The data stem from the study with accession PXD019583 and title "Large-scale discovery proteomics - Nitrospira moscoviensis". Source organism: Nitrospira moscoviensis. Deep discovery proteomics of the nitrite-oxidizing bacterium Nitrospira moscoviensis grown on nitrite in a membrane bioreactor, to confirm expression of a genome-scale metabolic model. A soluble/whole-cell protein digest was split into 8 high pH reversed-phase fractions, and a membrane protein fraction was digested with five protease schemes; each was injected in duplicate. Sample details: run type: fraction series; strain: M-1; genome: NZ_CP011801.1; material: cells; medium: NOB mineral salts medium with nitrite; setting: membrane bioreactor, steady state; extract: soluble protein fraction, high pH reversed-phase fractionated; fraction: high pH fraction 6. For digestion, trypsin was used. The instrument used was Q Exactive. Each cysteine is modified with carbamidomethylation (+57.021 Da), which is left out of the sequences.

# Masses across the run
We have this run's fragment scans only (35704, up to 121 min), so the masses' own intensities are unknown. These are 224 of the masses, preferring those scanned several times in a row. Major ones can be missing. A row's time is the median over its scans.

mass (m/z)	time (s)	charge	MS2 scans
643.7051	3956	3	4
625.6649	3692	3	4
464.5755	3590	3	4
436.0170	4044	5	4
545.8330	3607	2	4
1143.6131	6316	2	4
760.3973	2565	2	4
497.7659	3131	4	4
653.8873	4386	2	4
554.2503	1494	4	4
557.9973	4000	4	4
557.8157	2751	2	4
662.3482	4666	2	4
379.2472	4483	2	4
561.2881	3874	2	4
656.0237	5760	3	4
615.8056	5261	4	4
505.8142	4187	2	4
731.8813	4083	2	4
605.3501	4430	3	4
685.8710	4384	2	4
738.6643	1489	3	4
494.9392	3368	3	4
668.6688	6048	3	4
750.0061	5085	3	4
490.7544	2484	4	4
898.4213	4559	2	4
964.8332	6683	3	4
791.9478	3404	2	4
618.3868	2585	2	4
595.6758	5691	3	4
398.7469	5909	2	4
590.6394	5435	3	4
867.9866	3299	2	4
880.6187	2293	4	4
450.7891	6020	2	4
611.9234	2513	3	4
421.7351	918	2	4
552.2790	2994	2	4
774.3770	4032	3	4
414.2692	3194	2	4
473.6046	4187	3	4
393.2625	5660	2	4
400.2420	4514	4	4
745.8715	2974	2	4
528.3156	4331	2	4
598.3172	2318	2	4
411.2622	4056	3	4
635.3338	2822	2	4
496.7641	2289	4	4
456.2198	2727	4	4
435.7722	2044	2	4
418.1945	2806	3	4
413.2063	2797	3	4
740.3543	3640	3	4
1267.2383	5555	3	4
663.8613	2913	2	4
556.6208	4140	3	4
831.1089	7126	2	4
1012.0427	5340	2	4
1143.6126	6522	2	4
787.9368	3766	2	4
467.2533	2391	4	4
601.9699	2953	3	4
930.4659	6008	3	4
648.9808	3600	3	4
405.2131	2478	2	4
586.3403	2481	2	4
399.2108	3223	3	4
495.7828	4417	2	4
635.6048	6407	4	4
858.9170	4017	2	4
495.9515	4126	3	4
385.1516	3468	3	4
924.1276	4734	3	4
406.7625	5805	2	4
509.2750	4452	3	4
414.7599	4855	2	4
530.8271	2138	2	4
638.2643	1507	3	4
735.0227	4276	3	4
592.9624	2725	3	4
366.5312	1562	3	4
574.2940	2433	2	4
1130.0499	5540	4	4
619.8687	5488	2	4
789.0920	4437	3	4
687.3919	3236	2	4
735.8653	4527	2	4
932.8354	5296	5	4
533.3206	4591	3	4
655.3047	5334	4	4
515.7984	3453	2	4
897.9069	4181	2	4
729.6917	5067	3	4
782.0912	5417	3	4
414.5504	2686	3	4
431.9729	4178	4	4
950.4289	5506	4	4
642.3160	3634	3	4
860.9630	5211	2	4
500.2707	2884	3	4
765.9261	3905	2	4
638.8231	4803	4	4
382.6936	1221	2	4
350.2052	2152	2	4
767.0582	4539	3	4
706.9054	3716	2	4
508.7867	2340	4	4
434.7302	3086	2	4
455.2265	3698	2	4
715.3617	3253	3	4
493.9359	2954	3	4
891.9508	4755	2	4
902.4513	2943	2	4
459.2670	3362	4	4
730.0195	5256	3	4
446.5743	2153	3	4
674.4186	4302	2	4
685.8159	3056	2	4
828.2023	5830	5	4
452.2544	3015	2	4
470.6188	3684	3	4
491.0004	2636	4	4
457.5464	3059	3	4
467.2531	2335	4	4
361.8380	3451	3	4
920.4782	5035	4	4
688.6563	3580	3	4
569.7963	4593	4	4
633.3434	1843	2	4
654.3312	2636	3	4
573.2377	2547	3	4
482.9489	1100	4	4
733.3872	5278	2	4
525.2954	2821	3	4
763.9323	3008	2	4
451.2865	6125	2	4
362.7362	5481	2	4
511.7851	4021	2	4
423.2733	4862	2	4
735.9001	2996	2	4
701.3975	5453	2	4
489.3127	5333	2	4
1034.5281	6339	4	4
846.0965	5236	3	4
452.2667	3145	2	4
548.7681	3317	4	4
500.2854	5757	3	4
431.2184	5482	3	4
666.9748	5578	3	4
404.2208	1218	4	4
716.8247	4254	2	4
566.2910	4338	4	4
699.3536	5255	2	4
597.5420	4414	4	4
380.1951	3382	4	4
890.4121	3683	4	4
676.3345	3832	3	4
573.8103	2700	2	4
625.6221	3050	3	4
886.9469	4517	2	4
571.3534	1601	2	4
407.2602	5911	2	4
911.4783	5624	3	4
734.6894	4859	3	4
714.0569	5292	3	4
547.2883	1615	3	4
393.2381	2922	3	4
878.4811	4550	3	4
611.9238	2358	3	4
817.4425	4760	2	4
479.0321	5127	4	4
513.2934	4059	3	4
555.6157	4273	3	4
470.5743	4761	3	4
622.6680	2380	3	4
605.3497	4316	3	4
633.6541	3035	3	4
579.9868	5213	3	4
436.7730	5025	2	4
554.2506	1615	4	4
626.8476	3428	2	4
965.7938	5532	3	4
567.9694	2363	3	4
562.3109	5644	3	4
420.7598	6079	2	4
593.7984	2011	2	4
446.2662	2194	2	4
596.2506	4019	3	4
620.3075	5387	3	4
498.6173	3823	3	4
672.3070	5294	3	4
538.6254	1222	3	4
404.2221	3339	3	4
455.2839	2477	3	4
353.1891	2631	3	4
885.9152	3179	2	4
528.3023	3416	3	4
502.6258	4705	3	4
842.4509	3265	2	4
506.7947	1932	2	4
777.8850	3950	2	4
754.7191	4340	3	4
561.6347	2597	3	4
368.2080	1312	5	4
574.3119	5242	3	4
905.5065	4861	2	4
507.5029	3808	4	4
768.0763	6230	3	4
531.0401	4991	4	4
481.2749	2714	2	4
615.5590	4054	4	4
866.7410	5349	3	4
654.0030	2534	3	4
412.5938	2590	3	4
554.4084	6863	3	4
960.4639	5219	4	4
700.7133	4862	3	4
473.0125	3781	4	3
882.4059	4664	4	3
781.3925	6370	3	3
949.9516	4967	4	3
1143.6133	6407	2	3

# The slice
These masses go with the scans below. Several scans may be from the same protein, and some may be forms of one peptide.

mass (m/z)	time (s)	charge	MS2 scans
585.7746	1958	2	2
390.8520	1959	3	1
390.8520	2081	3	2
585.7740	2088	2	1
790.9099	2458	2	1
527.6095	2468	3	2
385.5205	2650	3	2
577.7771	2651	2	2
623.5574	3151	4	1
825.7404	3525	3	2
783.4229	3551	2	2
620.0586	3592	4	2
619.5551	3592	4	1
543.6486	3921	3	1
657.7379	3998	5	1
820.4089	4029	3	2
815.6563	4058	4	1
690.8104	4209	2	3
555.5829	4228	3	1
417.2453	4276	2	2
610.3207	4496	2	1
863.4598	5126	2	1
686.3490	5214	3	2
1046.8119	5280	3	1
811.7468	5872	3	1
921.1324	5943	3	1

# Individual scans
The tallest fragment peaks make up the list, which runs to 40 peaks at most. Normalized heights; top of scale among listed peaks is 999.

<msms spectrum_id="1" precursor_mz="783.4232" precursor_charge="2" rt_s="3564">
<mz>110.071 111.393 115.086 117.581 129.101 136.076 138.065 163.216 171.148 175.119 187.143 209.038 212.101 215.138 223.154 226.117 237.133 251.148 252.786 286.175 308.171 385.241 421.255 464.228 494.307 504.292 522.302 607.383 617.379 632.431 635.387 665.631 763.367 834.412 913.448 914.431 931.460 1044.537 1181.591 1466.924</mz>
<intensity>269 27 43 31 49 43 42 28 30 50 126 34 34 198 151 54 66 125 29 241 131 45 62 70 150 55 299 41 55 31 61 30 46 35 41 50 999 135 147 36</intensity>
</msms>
Fragment ions: y1 +R at 175.119, y4 +TGM at 464.228, y7 +GIE at 763.367, y8 +A at 834.412, y9 +P at 931.460, y10 +I at 1044.537, y11 +H at 1181.591, b2 +TI at 215.138, b3 +A at 286.175, b4 +V at 385.241, b5 +H at 522.302, b6 +I at 635.387, y9-H2O at 913.448, y9-NH3 at 914.431, b5-H2O at 504.292, b6-H2O at 617.379, a2 at 187.143, a5 at 494.307, internal-HI-CO at 223.154, internal-PAG at 226.117, internal-VH at 237.133, internal-HI at 251.148, internal-AVH at 308.171, internal-IAVH at 421.255, imm. H at 110.071
Sequence: TIAVHIPAGIETGMR 99%

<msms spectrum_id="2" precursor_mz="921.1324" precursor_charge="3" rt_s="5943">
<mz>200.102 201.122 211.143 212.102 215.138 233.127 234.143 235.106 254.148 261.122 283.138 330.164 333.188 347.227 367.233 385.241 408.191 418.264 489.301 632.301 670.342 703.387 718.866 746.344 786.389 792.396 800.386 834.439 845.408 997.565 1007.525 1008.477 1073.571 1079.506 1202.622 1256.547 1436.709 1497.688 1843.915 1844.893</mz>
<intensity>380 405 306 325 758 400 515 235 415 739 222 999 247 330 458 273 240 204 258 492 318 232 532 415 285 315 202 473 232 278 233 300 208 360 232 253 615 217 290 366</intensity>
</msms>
Fragment ions: y2 +SK at 234.143, y3 +L at 347.227, y4 +A at 418.264, y5 +A at 489.301, y7 +DV at 703.387, y10 +QEL at 1073.571, y11 +E at 1202.622, y12++ +H at 670.342, y13++ +P at 718.866, y14++ +F at 792.396, y16 +PY at 1843.915, b2 +TI at 215.138, b3 +D at 330.164, y4-NH3++ at 201.122, b9-H2O at 800.386, internal-GVP at 254.148, internal-LGVP at 367.233, internal-PYF at 408.191
Sequence: TIDFGGGLGVPYFPHEQELDVAALSK selected as M+1 99%

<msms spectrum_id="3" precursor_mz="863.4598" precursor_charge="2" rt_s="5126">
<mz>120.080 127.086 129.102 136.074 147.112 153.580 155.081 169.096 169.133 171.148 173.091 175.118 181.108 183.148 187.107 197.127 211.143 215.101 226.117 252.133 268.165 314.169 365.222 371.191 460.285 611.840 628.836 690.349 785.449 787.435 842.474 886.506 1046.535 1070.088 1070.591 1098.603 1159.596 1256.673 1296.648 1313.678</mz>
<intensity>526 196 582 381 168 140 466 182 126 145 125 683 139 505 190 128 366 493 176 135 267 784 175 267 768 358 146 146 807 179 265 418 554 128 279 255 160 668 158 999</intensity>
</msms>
Fragment ions: y1 +R at 175.118, y4 +TLA at 460.285, y7 +PLD at 785.449, y8 +T at 886.506, y9 +C at 1046.535, y10 +L at 1159.596, y11 +P at 1256.673, y11++ at 628.836, y12 +G at 1313.678, b2 +VD at 215.101, b3 +V at 314.169, y12-NH3 at 1296.648, a2 at 187.107, internal-GP-CO at 127.086, internal-GP at 155.081, internal-PL-CO at 183.148, internal-PL at 211.143, internal-GPL at 268.165, internal-DVVG at 371.191
Sequence: VDVVGPLCTPLDTLAR 99%

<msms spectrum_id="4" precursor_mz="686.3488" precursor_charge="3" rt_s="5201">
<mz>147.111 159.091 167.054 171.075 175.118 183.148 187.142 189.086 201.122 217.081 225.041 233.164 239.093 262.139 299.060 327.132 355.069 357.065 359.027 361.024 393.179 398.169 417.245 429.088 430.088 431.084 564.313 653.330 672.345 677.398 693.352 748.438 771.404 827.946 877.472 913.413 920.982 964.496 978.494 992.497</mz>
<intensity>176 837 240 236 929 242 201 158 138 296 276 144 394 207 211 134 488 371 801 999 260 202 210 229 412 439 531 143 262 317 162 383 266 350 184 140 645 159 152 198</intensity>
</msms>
Fragment ions: y1 +R at 175.118, y3 +LE at 417.245, y4 +F at 564.313, y5 +L at 677.398, y6 +A at 748.438, y7 +E at 877.472, y8 +D at 992.497, y13++ at 693.352, y14++ +R at 771.404, y15++ +L at 827.946, y16++ +W at 920.982, y17++ +D at 978.494, b2 +TD at 217.081, b5 +WLR at 672.345, a2 at 189.086, imm. W at 159.091
Sequence: TDWLRPPGAADEALFLER 99%

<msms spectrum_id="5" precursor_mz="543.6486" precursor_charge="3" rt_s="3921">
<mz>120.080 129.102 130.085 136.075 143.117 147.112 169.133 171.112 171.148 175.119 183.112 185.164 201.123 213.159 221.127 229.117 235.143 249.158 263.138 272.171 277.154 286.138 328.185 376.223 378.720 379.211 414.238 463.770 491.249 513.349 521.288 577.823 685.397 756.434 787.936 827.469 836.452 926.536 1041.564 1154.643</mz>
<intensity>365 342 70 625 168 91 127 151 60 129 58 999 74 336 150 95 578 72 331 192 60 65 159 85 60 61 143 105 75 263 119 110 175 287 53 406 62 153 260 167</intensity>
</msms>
Fragment ions: y1 +R at 175.119, y2 +P at 272.171, y4 +KI at 513.349, y6 +GD at 685.397, y7 +A at 756.434, y7++ at 378.720, y8 +A at 827.469, y8++ at 414.238, y9 +V at 926.536, y9++ at 463.770, y10 +D at 1041.564, y10++ at 521.288, y11 +I at 1154.643, y11++ at 577.823, b2 +VI at 213.159, b3 +Y at 376.223, a2 at 185.164, internal-VA-CO at 143.117, internal-VA at 171.112, internal-ID-CO at 201.123, internal-ID at 229.117, internal-YV-CO at 235.143, internal-IY-CO at 249.158, internal-YV at 263.138, internal-IY at 277.154, internal-DVA at 286.138, internal-VID at 328.185, internal-YVID at 491.249, imm. Y at 136.075
Sequence: VIYVIDVAAGDKIPR 99%

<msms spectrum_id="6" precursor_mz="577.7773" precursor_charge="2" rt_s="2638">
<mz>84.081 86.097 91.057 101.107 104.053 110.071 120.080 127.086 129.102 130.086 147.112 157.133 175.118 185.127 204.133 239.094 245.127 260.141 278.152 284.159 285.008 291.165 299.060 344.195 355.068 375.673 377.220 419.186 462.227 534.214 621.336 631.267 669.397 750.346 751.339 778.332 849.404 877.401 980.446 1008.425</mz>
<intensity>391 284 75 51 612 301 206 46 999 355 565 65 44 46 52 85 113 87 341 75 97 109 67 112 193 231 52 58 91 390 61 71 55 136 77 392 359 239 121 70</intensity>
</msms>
Fragment ions: y1 +K at 147.112, y2 +M at 278.152, y3 +V at 377.220, y5 +PF at 621.336, b3 +MMR at 419.186, b4 +D at 534.214, b5 +P at 631.267, b6 +F at 778.332, b7 +V at 877.401, y1-H2O at 129.102, y1-NH3 at 130.086, y2-H2O at 260.141, a7 at 849.404, internal-PF at 245.127, internal-PFV at 344.195, imm. K-NH3 at 84.081, imm. K at 101.107, imm. M at 104.053, imm. F at 120.080
Sequence: MMRDPFVMK 99%

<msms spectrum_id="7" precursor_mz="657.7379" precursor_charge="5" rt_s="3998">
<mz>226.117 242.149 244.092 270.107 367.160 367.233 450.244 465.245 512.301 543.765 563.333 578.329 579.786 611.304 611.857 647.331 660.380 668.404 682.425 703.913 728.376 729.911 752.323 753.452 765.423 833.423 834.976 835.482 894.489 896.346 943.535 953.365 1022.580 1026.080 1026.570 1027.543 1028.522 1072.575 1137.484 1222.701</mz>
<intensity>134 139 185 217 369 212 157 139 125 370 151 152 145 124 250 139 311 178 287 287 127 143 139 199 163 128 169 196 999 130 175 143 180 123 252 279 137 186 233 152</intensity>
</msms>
Fragment ions: y3 +FQR at 450.244, y4 +I at 563.333, y5 +P at 660.380, y7 +PH at 894.489, y8 +K at 1022.580, y10 +TV at 1222.701, y10++ at 611.857, y11++ +I at 668.404, y12++ +A at 703.913, y13++ +V at 753.452, y14++ +Y at 834.976, y18++ at 1026.080, b12 at 1137.484, b16++ at 752.323, b7-H2O++ at 367.160, internal-AGP at 226.117, internal-NE at 244.092, internal-PGD at 270.107, y14++ isotope at 835.482
Sequence: LANEGEHGSNAGPPGDLYVAITVKPHPIFQR 90%

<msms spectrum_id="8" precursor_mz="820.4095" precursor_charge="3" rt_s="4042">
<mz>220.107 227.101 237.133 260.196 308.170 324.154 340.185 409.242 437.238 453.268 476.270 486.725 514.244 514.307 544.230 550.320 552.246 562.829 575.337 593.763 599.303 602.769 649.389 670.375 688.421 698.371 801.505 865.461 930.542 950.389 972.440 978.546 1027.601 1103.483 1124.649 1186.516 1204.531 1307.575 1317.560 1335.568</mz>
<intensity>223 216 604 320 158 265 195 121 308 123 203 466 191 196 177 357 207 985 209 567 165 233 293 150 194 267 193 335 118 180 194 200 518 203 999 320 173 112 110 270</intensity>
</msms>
Fragment ions: y2 +IK at 260.196, y4 +SE at 476.270, y5 +V at 575.337, y6 +I at 688.421, y7 +I at 801.505, y8 +E at 930.542, y9 +P at 1027.601, y9++ at 514.307, y10 +P at 1124.649, y10++ at 562.829, b2 +VH at 237.133, b3 +A at 308.170, b6 +GPH at 599.303, b7 +V at 698.371, b10 +CGG at 972.440, b10++ at 486.725, b11 +M at 1103.483, b11++ at 552.246, b12 +T at 1204.531, b12++ at 602.769, b13 +M at 1335.568, b12-H2O at 1186.516, b12-H2O++ at 593.763, b13-H2O at 1317.560, a7 at 670.375, a13 at 1307.575, internal-PE at 227.101, internal-PPE at 324.154, internal-PEI at 340.185, internal-PPEI at 437.238, internal-PEII at 453.268, internal-PPEII at 550.320, internal-PPEIIV at 649.389
Sequence: VHAGPHVCGGMTMPPEIIVSEIK 99%

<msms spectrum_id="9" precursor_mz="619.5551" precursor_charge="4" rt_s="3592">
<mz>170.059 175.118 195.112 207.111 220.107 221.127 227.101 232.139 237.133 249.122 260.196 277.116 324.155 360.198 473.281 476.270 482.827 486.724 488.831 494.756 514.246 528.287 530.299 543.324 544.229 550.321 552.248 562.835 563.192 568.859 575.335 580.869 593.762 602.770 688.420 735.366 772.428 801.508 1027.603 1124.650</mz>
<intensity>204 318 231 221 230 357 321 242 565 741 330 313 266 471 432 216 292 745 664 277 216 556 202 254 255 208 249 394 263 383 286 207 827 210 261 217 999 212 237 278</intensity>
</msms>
Compared with scan 8, this peptide measures about 15.98 Da heavier. Shared peaks include scan 8's y2, y4, y5, y6, y7, y9, y10 and y10++.
Fragment ions: y2 +IK at 260.196, y4 +SE at 476.270, y5 +V at 575.335, y6 +I at 688.420, y7 +I at 801.508, y9 +PE at 1027.603, y10 +P at 1124.650, y10++ at 562.835, b2 +VH at 237.133, b10++ at 486.724, b11++ +M at 552.248, b12++ +T at 602.770, b12-H2O++ at 593.762, internal-PPE at 324.155, internal-PPEII at 550.321
Sequence: VHAGPHVCGGMTM[Oxidation]PPEIIVSEIK 98%

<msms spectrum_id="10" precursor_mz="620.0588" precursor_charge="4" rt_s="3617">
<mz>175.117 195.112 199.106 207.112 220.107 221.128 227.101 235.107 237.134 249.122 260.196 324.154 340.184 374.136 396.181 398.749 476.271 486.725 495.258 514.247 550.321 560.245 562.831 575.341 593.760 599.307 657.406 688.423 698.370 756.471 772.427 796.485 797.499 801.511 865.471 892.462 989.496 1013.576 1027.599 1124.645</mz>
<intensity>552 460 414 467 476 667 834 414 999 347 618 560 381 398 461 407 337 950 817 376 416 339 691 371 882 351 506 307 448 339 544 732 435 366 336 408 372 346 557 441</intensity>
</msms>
Fragment ions: y2 +IK at 260.196, y4 +SE at 476.271, y5 +V at 575.341, y6 +I at 688.423, y7 +I at 801.511, y9 +PE at 1027.599, y10 +P at 1124.645, y10++ at 562.831, b2 +VH at 237.134, b6 at 599.307, b7 +V at 698.370, b10++ +CGG at 486.725, b11++ +M[Oxidation] at 560.245, internal-PPE at 324.154, internal-PEI at 340.184, internal-PPEII at 550.321
Sequence: VHAGPHVCGGM[Oxidation]TMPPEIIVSEIK selected as M+2 90% / VHAGPHVCGGMTM[Oxidation]PPEIIVSEIK selected as M+2 10%
Too few site-determining ions to place the modification firmly.

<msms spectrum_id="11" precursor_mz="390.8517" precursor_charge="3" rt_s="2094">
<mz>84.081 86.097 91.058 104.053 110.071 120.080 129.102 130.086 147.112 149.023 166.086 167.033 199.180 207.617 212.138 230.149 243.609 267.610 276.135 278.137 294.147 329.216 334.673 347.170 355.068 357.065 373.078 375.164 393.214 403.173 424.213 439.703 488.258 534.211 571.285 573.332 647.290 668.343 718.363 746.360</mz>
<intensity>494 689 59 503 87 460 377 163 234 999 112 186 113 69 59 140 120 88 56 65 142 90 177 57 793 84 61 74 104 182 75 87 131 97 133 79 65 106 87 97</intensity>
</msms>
Compared with scan 6, this peptide measures about 15.99 Da heavier. Shared peaks include that scan's b4 and y1. Shifted by that mass: scan 6's y2 to 294.147, y3 to 393.214.
Fragment ions: y1 +K at 147.112, y2 +M[Oxidation] at 294.147, y3 +V at 393.214, y8+++ at 347.170, b4 at 534.211, b4++ at 267.610, y1-H2O at 129.102, y1-NH3 at 130.086, y2-CH4SO at 230.149, y2-H2O at 276.135, y3-CH4SO at 329.216, internal-MRD at 403.173, imm. K-NH3 at 84.081, imm. M at 104.053, imm. F at 120.080
Sequence: MMRDPFVM[Oxidation]K 99%

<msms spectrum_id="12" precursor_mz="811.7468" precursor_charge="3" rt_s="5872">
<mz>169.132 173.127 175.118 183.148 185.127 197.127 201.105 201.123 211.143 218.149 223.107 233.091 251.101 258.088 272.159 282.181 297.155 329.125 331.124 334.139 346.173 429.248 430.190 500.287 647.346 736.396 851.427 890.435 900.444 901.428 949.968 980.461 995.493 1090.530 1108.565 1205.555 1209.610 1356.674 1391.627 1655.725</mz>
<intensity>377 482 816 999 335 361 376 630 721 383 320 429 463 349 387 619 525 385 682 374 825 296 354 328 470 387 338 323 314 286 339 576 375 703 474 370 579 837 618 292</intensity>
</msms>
Fragment ions: y1 +R at 175.118, y6 at 736.396, y7 +D at 851.427, y8 +E at 980.461, y9 +K at 1108.565, y10 +T at 1209.610, y11 +F at 1356.674, y15++ at 900.444, y16++ +V at 949.968, b2 +YS at 251.101, y5-H2O at 647.346, b2-H2O at 233.091, b3-H2O at 346.173, a2 at 223.107, internal-SLA at 272.159, internal-TND at 331.124, internal-VTND at 430.190
Sequence: YSLAVVTNDIFTKEDAEFLTR selected as M+1 99%

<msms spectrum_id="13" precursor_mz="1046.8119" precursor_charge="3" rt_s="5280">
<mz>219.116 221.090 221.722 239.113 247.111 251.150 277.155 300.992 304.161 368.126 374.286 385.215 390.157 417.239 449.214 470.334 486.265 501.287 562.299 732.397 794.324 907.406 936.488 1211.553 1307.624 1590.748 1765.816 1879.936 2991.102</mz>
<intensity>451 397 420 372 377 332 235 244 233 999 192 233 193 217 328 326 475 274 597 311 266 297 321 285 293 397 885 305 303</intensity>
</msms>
Fragment ions: y3 +HTK at 385.215, y4 +T at 486.265, y6 +FV at 732.397, y8 +GF at 936.488, y10 +CD at 1211.553, y15 at 1765.816, b2 +GY at 221.090, b3 +M[Oxidation] at 368.126, internal-PDVH at 449.214, internal-PDVHL at 562.299
Sequence: GYM[Oxidation]VSEEPDVHLPLALCCDGFFVTHTK 90%

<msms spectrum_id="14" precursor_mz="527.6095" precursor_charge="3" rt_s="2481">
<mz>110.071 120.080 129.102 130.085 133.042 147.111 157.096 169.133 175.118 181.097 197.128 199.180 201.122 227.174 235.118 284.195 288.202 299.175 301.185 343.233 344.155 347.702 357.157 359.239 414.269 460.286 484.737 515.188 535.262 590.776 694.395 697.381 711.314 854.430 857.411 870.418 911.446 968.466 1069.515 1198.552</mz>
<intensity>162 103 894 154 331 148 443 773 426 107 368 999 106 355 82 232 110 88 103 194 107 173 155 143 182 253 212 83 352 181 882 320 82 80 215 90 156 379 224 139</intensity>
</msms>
Fragment ions: y1 +R at 175.118, y2 +I at 288.202, y3 +A at 359.239, y4 +T at 460.286, y5++ +H at 299.175, y6 +P at 694.395, y6++ at 347.702, y7 +C at 854.430, y8 +G at 911.446, y9 +G at 968.466, y9++ at 484.737, y10 +T at 1069.515, y10++ at 535.262, y11 +E at 1198.552, b2 +IL at 227.174, b3 +G at 284.195, y11-H2O++ at 590.776, a2 at 199.180, internal-GV-CO at 129.102, internal-GV at 157.096, internal-PH at 235.118, imm. H at 110.071, imm. C(cam) at 133.042
Sequence: ILGVETGGCPHTAIR 99%

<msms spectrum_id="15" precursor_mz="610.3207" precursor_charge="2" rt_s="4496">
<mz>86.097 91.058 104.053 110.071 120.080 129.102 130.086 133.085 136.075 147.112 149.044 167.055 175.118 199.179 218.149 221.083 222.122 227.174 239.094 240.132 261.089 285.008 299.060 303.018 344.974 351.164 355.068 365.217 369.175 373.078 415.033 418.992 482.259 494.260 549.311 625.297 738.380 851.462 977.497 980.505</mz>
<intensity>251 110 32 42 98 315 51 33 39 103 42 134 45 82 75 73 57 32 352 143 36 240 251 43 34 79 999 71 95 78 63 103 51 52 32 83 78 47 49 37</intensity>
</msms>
Fragment ions: y1 +K at 147.112, y2 +A at 218.149, y3 +F at 365.217, y4 +E at 494.260, y5 +M at 625.297, y6 +L at 738.380, y7 +L at 851.462, y8 +E at 980.505, b2 +[Gln->pyro-Glu]-QK at 240.132, b3 +E at 369.175, b4 +L at 482.259, y1-H2O at 129.102, y1-NH3 at 130.086, b2-H2O at 222.122, b3-H2O at 351.164, imm. L/I at 86.097, imm. M at 104.053, imm. F at 120.080
Sequence: [Gln->pyro-Glu]-QKELLMEFAK 99%

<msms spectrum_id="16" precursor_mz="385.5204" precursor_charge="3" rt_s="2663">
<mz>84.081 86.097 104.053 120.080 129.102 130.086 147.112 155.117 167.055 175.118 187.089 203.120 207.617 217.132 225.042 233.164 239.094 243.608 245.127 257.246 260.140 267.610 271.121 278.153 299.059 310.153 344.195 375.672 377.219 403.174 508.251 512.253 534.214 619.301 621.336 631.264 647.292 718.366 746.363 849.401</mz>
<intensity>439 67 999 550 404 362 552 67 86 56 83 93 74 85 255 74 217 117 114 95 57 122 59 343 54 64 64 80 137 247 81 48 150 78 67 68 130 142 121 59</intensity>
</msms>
Same neutral mass as scan 6, at another charge and at about the same time. Recurring here: scan 6's b4, b5, y1, y2, y3 and y5.
Fragment ions: y1 +K at 147.112, y2 +M at 278.153, y3 +V at 377.219, y5 +PF at 621.336, y8++ +MRD at 512.253, b4 at 534.214, b4++ at 267.610, b5 +P at 631.264, y1-H2O at 129.102, y1-NH3 at 130.086, y2-H2O at 260.140, internal-PF-CO at 217.132, internal-PF at 245.127, internal-PFV at 344.195, internal-MRD at 403.174, imm. K-NH3 at 84.081, imm. M at 104.053, imm. F at 120.080
Sequence: MMRDPFVMK 99%

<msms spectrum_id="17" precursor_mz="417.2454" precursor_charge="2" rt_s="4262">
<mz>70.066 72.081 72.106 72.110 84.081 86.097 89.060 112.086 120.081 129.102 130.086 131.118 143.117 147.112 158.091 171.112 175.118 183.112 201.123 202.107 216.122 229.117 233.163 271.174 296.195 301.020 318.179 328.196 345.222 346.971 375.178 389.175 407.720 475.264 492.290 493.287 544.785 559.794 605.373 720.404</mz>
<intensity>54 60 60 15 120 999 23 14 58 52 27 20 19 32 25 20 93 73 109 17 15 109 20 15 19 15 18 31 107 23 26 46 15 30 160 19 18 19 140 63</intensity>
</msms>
Fragment ions: y1 +R at 175.118, y3 +GL at 345.222, y4 +F at 492.290, y5 +L at 605.373, y6 +D at 720.404, b2 +LD at 229.117, y1-NH3 at 158.091, y2-NH3 at 271.174, y3-NH3 at 328.196, y4-NH3 at 475.264, a2 at 201.123, internal-GL-CO at 143.117, internal-GL at 171.112, internal-LFG at 318.179, imm. L/I at 86.097, imm. R-NH3 at 112.086, imm. F at 120.081
Sequence: LDLFGLR 99%

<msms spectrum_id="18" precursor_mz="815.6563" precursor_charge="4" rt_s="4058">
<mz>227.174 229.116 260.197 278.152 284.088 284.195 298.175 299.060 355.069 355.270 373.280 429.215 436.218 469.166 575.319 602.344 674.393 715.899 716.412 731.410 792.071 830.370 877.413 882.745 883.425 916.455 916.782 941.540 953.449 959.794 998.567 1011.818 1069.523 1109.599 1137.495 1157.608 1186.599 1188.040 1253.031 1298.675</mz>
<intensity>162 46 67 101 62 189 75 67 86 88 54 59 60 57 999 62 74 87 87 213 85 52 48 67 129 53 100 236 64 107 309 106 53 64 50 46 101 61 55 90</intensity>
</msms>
Fragment ions: y2 +LK at 260.197, y3 +L at 373.280, y5 +ND at 602.344, y10 at 1157.608, y21++ at 1186.599, y24+++ +GGC at 882.745, y25+++ +T at 916.455, b2 +IL at 227.174, b3 +G at 284.195, y3-H2O at 355.270, y25+++ isotope at 916.782
Sequence: ILGVETGGCPHTAIREDASHNQEALNDLLK selected as M+1 90%

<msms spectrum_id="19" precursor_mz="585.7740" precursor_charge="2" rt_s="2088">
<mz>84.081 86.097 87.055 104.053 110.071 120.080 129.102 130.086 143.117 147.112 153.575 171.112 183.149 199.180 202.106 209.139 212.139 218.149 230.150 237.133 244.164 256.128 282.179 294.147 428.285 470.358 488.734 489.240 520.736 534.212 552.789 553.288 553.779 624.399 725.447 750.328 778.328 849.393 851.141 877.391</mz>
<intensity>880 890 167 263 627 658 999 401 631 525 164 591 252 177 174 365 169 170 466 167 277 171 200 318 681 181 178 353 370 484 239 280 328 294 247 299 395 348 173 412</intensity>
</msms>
Same neutral mass as scan 11, at another charge and at about the same time. Recurring here: scan 11's b4, y1 and y2.
Fragment ions: y1 +K at 147.112, y2 +M[Oxidation] at 294.147, b4 at 534.212, b6 +PF at 778.328, b7 +V at 877.391, y1-H2O at 129.102, y1-NH3 at 130.086, y2-CH4SO at 230.150, imm. K-NH3 at 84.081, imm. M at 104.053, imm. F at 120.080
Sequence: MMRDPFVM[Oxidation]K 99%

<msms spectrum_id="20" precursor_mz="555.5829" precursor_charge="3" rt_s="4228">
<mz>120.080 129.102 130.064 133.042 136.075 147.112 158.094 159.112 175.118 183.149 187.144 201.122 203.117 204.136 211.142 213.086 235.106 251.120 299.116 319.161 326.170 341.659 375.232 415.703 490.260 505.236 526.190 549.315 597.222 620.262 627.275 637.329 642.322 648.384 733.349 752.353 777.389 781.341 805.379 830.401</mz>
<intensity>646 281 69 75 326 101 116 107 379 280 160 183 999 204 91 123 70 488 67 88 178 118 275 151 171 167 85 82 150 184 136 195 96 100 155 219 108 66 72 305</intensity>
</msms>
Fragment ions: y1 +R at 175.118, y3 +SL at 375.232, y4 +D at 490.260, y5 +F at 637.329, y6 +D at 752.353, b4 at 526.190, b5 +A at 597.222, b5++ at 299.116, b7 +LA at 781.341, y1-NH3 at 158.094, a1 at 133.042, imm. F at 120.080
Sequence: CPMHALAMDFDSLR selected as M+1 99%

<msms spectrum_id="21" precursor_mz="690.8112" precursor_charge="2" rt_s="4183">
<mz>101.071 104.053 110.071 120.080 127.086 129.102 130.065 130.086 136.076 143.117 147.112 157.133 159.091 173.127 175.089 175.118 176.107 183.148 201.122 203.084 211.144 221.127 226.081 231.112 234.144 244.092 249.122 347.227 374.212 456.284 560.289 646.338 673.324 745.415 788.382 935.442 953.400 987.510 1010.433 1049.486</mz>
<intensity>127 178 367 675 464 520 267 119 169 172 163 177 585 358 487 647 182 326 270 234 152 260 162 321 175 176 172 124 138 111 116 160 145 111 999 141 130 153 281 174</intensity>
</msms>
Fragment ions: y1 +R at 175.118, y4 +AGA at 374.212, y5 +W at 560.289, y7 +PM at 788.382, y8 +F at 935.442, y9 +N at 1049.486, b2 +AM at 203.084, a2 at 175.089, internal-EN-H2O at 226.081, internal-EN at 244.092, imm. M at 104.053, imm. F at 120.080, imm. W at 159.091
Sequence: AMENFPMWAGAR 99%

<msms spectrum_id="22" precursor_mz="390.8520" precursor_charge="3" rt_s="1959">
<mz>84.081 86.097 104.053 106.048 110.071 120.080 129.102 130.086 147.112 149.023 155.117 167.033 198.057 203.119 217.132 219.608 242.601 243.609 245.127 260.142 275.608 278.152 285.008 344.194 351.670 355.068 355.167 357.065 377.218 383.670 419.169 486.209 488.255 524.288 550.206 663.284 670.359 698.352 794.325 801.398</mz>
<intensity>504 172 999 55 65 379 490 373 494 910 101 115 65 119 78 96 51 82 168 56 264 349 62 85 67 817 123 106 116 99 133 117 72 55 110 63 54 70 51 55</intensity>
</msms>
Relative to scan 6, this peptide measures about 15.99 Da heavier. Recurring here: scan 6's y1, y2 and y3. Shifted by that mass: scan 6's b4 to 550.206, b6 to 794.325.
Fragment ions: y1 +K at 147.112, y2 +M at 278.152, y3 +V at 377.218, y4 +F at 524.288, b4 at 550.206, b4++ at 275.608, b6 +PF at 794.325, y1-H2O at 129.102, y1-NH3 at 130.086, y2-H2O at 260.142, b4-CH4SO at 486.209, internal-PFV at 344.194, imm. K-NH3 at 84.081, imm. M at 104.053, imm. F at 120.080
Sequence: M[Oxidation]MRDPFVMK 60% / MM[Oxidation]RDPFVMK 40%
Too few site-determining ions to place the modification firmly.

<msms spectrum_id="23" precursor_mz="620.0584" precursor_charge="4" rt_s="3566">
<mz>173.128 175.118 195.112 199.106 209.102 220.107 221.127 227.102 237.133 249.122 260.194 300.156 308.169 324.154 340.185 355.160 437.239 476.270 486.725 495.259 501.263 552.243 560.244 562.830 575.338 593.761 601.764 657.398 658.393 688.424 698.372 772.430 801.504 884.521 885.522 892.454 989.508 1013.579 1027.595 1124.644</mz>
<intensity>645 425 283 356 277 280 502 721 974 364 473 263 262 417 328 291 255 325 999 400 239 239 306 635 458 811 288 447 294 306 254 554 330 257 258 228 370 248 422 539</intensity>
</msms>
Fragment ions: y2 +IK at 260.194, y4 +SE at 476.270, y5 +V at 575.338, y6 +I at 688.424, y7 +I at 801.504, y9 +PE at 1027.595, y10 +P at 1124.644, y10++ at 562.830, b2 +VH at 237.133, b3 +A at 308.169, b6++ +GPH at 300.156, b7 +V at 698.372, b10++ +CGG at 486.725, b11++ +M[Oxidation] at 560.244, b12-H2O++ at 601.764, internal-PP at 195.112, internal-PE-CO at 199.106, internal-HA at 209.102, internal-PE at 227.102, internal-PPE at 324.154, internal-PEI at 340.185, internal-PPEI at 437.239
Sequence: VHAGPHVCGGM[Oxidation]TMPPEIIVSEIK selected as M+2 50% / VHAGPHVCGGMTM[Oxidation]PPEIIVSEIK selected as M+2 45%
Too few site-determining ions to place the modification firmly.

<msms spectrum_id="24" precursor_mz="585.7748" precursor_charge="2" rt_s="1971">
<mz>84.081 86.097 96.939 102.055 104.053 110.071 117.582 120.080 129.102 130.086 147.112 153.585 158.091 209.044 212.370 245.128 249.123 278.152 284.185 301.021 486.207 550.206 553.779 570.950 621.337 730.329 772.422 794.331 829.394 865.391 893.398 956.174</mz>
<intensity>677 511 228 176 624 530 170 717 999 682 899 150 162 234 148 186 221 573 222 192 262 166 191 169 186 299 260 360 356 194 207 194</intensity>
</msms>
Against scan 6, this peptide measures about 16.00 Da heavier. The peaks in common include scan 6's y1, y2 and y5. Moved by the same mass: that scan's b4 to 550.206, b6 to 794.331, b7 to 893.398.
Fragment ions: y1 +K at 147.112, y2 +M at 278.152, y5 +PFV at 621.337, b4 at 550.206, b6 +PF at 794.331, b7 +V at 893.398, y1-H2O at 129.102, y1-NH3 at 130.086, b4-CH4SO at 486.207, b6-CH4SO at 730.329, b7-CH4SO at 829.394, imm. K-NH3 at 84.081, imm. M at 104.053, imm. F at 120.080
Sequence: M[Oxidation]MRDPFVMK 60% / MM[Oxidation]RDPFVMK 40%
Too few site-determining ions to place the modification firmly.

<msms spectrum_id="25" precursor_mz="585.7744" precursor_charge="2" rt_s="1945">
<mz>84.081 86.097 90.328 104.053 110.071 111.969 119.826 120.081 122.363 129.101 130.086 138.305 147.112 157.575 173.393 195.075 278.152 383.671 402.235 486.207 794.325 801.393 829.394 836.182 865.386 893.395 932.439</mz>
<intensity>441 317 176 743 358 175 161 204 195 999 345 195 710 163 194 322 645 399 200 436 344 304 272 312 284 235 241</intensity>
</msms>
Compared with scan 6, the neutral mass is about 15.99 Da heavier. Recurring here: that scan's y1 and y2. Shifted by that mass: that scan's b6 to 794.325, b7 to 893.395.
Fragment ions: y1 +K at 147.112, y2 +M at 278.152, b6 at 794.325, b7 +V at 893.395, y1-H2O at 129.101, y1-NH3 at 130.086, imm. K-NH3 at 84.081, imm. M at 104.053, imm. F at 120.081
Sequence: M[Oxidation]MRDPFVMK 60% / MM[Oxidation]RDPFVMK 30%
Too few site-determining ions to place the modification firmly.

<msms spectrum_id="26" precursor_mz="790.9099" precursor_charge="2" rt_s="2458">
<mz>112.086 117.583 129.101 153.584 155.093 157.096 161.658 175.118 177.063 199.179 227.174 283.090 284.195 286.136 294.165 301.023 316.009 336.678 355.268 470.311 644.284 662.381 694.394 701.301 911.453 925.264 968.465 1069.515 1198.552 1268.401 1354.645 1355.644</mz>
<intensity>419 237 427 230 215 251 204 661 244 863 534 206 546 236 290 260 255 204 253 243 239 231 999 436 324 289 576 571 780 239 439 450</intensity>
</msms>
Same neutral mass as scan 14, in a different charge state and at about the same time. Shared peaks include that scan's b2, b3, y1, y6, y8, y9, y10 and y11.
Fragment ions: y1 +R at 175.118, y6 at 694.394, y8 +GC at 911.453, y9 +G at 968.465, y10 +T at 1069.515, y11 +E at 1198.552, y13 +GV at 1354.645, b2 +IL at 227.174, b3 +G at 284.195, a2 at 199.179, internal-GV-CO at 129.101, internal-GV at 157.096, internal-GVE at 286.136, imm. R-NH3 at 112.086, y13 isotope at 1355.644
Sequence: ILGVETGGCPHTAIR 99%

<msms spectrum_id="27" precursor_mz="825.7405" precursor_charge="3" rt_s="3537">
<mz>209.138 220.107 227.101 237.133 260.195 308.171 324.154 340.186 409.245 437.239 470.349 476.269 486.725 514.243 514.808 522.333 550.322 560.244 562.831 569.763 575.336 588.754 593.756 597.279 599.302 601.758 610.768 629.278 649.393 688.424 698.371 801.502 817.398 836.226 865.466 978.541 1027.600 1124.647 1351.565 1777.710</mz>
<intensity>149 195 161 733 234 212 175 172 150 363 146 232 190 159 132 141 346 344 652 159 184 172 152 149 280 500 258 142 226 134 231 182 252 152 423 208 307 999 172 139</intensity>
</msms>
The same neutral mass as scan 9, in a different charge state. A modification may sit on another residue here, which would move the fragments between the two sites. Shared peaks include scan 9's y2, y4, y5, y6, y7, y9, y10 and y10++.
Fragment ions: y2 +IK at 260.195, y4 +SE at 476.269, y5 +V at 575.336, y6 +I at 688.424, y7 +I at 801.502, y9 +PE at 1027.600, y10 +P at 1124.647, y10++ at 562.831, b2 +VH at 237.133, b3 +A at 308.171, b6 +GPH at 599.302, b7 +V at 698.371, b10++ +CGG at 486.725, b11++ +M[Oxidation] at 560.244, b12++ +T at 610.768, b13 +M at 1351.565, b12-H2O++ at 601.758, a2 at 209.138, internal-PE at 227.101, internal-PPE at 324.154, internal-PEI at 340.186, internal-PPEI at 437.239, internal-PPEII at 550.322, internal-PPEIIV at 649.393
Sequence: VHAGPHVCGGM[Oxidation]TMPPEIIVSEIK 98%

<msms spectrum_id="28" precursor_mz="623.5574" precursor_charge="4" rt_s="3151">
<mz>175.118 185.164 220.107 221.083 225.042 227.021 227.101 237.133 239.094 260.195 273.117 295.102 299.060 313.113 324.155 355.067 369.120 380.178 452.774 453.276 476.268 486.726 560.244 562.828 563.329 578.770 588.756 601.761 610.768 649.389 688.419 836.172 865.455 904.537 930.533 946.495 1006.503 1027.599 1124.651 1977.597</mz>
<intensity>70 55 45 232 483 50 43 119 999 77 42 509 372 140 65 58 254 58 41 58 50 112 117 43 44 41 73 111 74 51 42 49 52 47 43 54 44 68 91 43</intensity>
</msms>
Compared with scan 27, this peptide measures about 16.00 Da heavier. Shared peaks include that scan's b11++, b12++, y2, y4, y6, y9, y10 and y10++.
Fragment ions: y2 +IK at 260.195, y4 +SE at 476.268, y6 +IV at 688.419, y9 +PEI at 1027.599, y10 +P at 1124.651, y10++ at 562.828, b2 +VH at 237.133, b10++ at 486.726, b11++ +M[Oxidation] at 560.244, b12++ +T at 610.768, b12-H2O++ at 601.761, y10++ isotope at 563.329
Sequence: VHAGPHVCGGM[Oxidation]TM[Oxidation]PPEIIVSEIK 90%

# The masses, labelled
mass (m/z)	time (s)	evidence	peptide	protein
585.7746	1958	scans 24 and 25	M[Oxidation]MRDPFVMK (site uncertain)	porA
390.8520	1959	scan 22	M[Oxidation]MRDPFVMK (site uncertain)	porA
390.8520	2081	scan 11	MMRDPFVM[Oxidation]K	porA
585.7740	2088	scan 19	MMRDPFVM[Oxidation]K	porA
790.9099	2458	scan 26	ILGVETGGCPHTAIR	ureG
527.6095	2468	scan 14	ILGVETGGCPHTAIR	ureG
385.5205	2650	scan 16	MMRDPFVMK	porA
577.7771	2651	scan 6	MMRDPFVMK	porA
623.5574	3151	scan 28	VHAGPHVCGGM[Oxidation]TM[Oxidation]PPEIIVSEIK	porA
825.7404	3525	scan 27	VHAGPHVCGGM[Oxidation]TMPPEIIVSEIK	porA
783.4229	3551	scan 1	TIAVHIPAGIETGMR	dnaJ
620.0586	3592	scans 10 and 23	VHAGPHVCGGM[Oxidation]TMPPEIIVSEIK selected as M+2 (site uncertain)	porA
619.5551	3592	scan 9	VHAGPHVCGGMTM[Oxidation]PPEIIVSEIK	porA
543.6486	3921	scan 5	VIYVIDVAAGDKIPR	ureG
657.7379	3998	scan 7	LANEGEHGSNAGPPGDLYVAITVKPHPIFQR	dnaJ
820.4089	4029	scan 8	VHAGPHVCGGMTMPPEIIVSEIK	porA
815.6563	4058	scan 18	ILGVETGGCPHTAIREDASHNQEALNDLLK selected as M+1	ureG
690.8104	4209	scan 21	AMENFPMWAGAR	porA
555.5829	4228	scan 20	CPMHALAMDFDSLR selected as M+1	napG
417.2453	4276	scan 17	LDLFGLR	Oxygen sensor histidine kinase NreB (A0A0K2GHM4)
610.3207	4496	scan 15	[Gln->pyro-Glu]-QKELLMEFAK	dnaJ
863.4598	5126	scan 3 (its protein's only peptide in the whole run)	VDVVGPLCTPLDTLAR	Diaminopimelate decarboxylase (A0A0K2GGN1) (rests on one peptide)
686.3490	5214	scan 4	TDWLRPPGAADEALFLER	napG
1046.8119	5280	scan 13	GYM[Oxidation]VSEEPDVHLPLALCCDGFFVTHTK	porA
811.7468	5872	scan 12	YSLAVVTNDIFTKEDAEFLTR selected as M+1	ureG
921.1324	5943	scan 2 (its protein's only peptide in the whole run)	TIDFGGGLGVPYFPHEQELDVAALSK selected as M+1	Diaminopimelate decarboxylase (A0A0K2GGN1) (rests on one peptide)

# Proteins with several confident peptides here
- Scans 1, 7 and 15: 3 peptides of Chaperone protein DnaJ (dnaJ, A0A0K2GD60). These scans cover residues 218-232, 235-265 and 344-353 of its 375 residues.
- Scans 2 and 3: 2 peptides of Diaminopimelate decarboxylase (NITMOv2_3385, A0A0K2GGN1). These scans cover residues 240-265 and 356-371 of its 427 residues.
- Scans 4 and 20: 2 peptides of Ferredoxin-type protein NapG (napG, A0A0K2GGD4). These scans cover residues 44-61 and 146-159 of its 200 residues.
- Scans 5, 12, 14, 18 and 26: 4 peptides of Urease accessory protein UreG (ureG, A0A0K2G9S2). These scans cover residues 50-70, 79-108 and 137-151 of its 223 residues.
- Scans 6, 8, 9, 10, 11, 13, 16, 19, 21, 22, 23, 24, 25, 27 and 28: 4 peptides of Pyruvate:ferredoxin oxidoreductase alpha subunit (porA, A0A0K2G8Q9). These scans cover residues 115-126, 177-203, 237-245 and 366-388 of its 403 residues.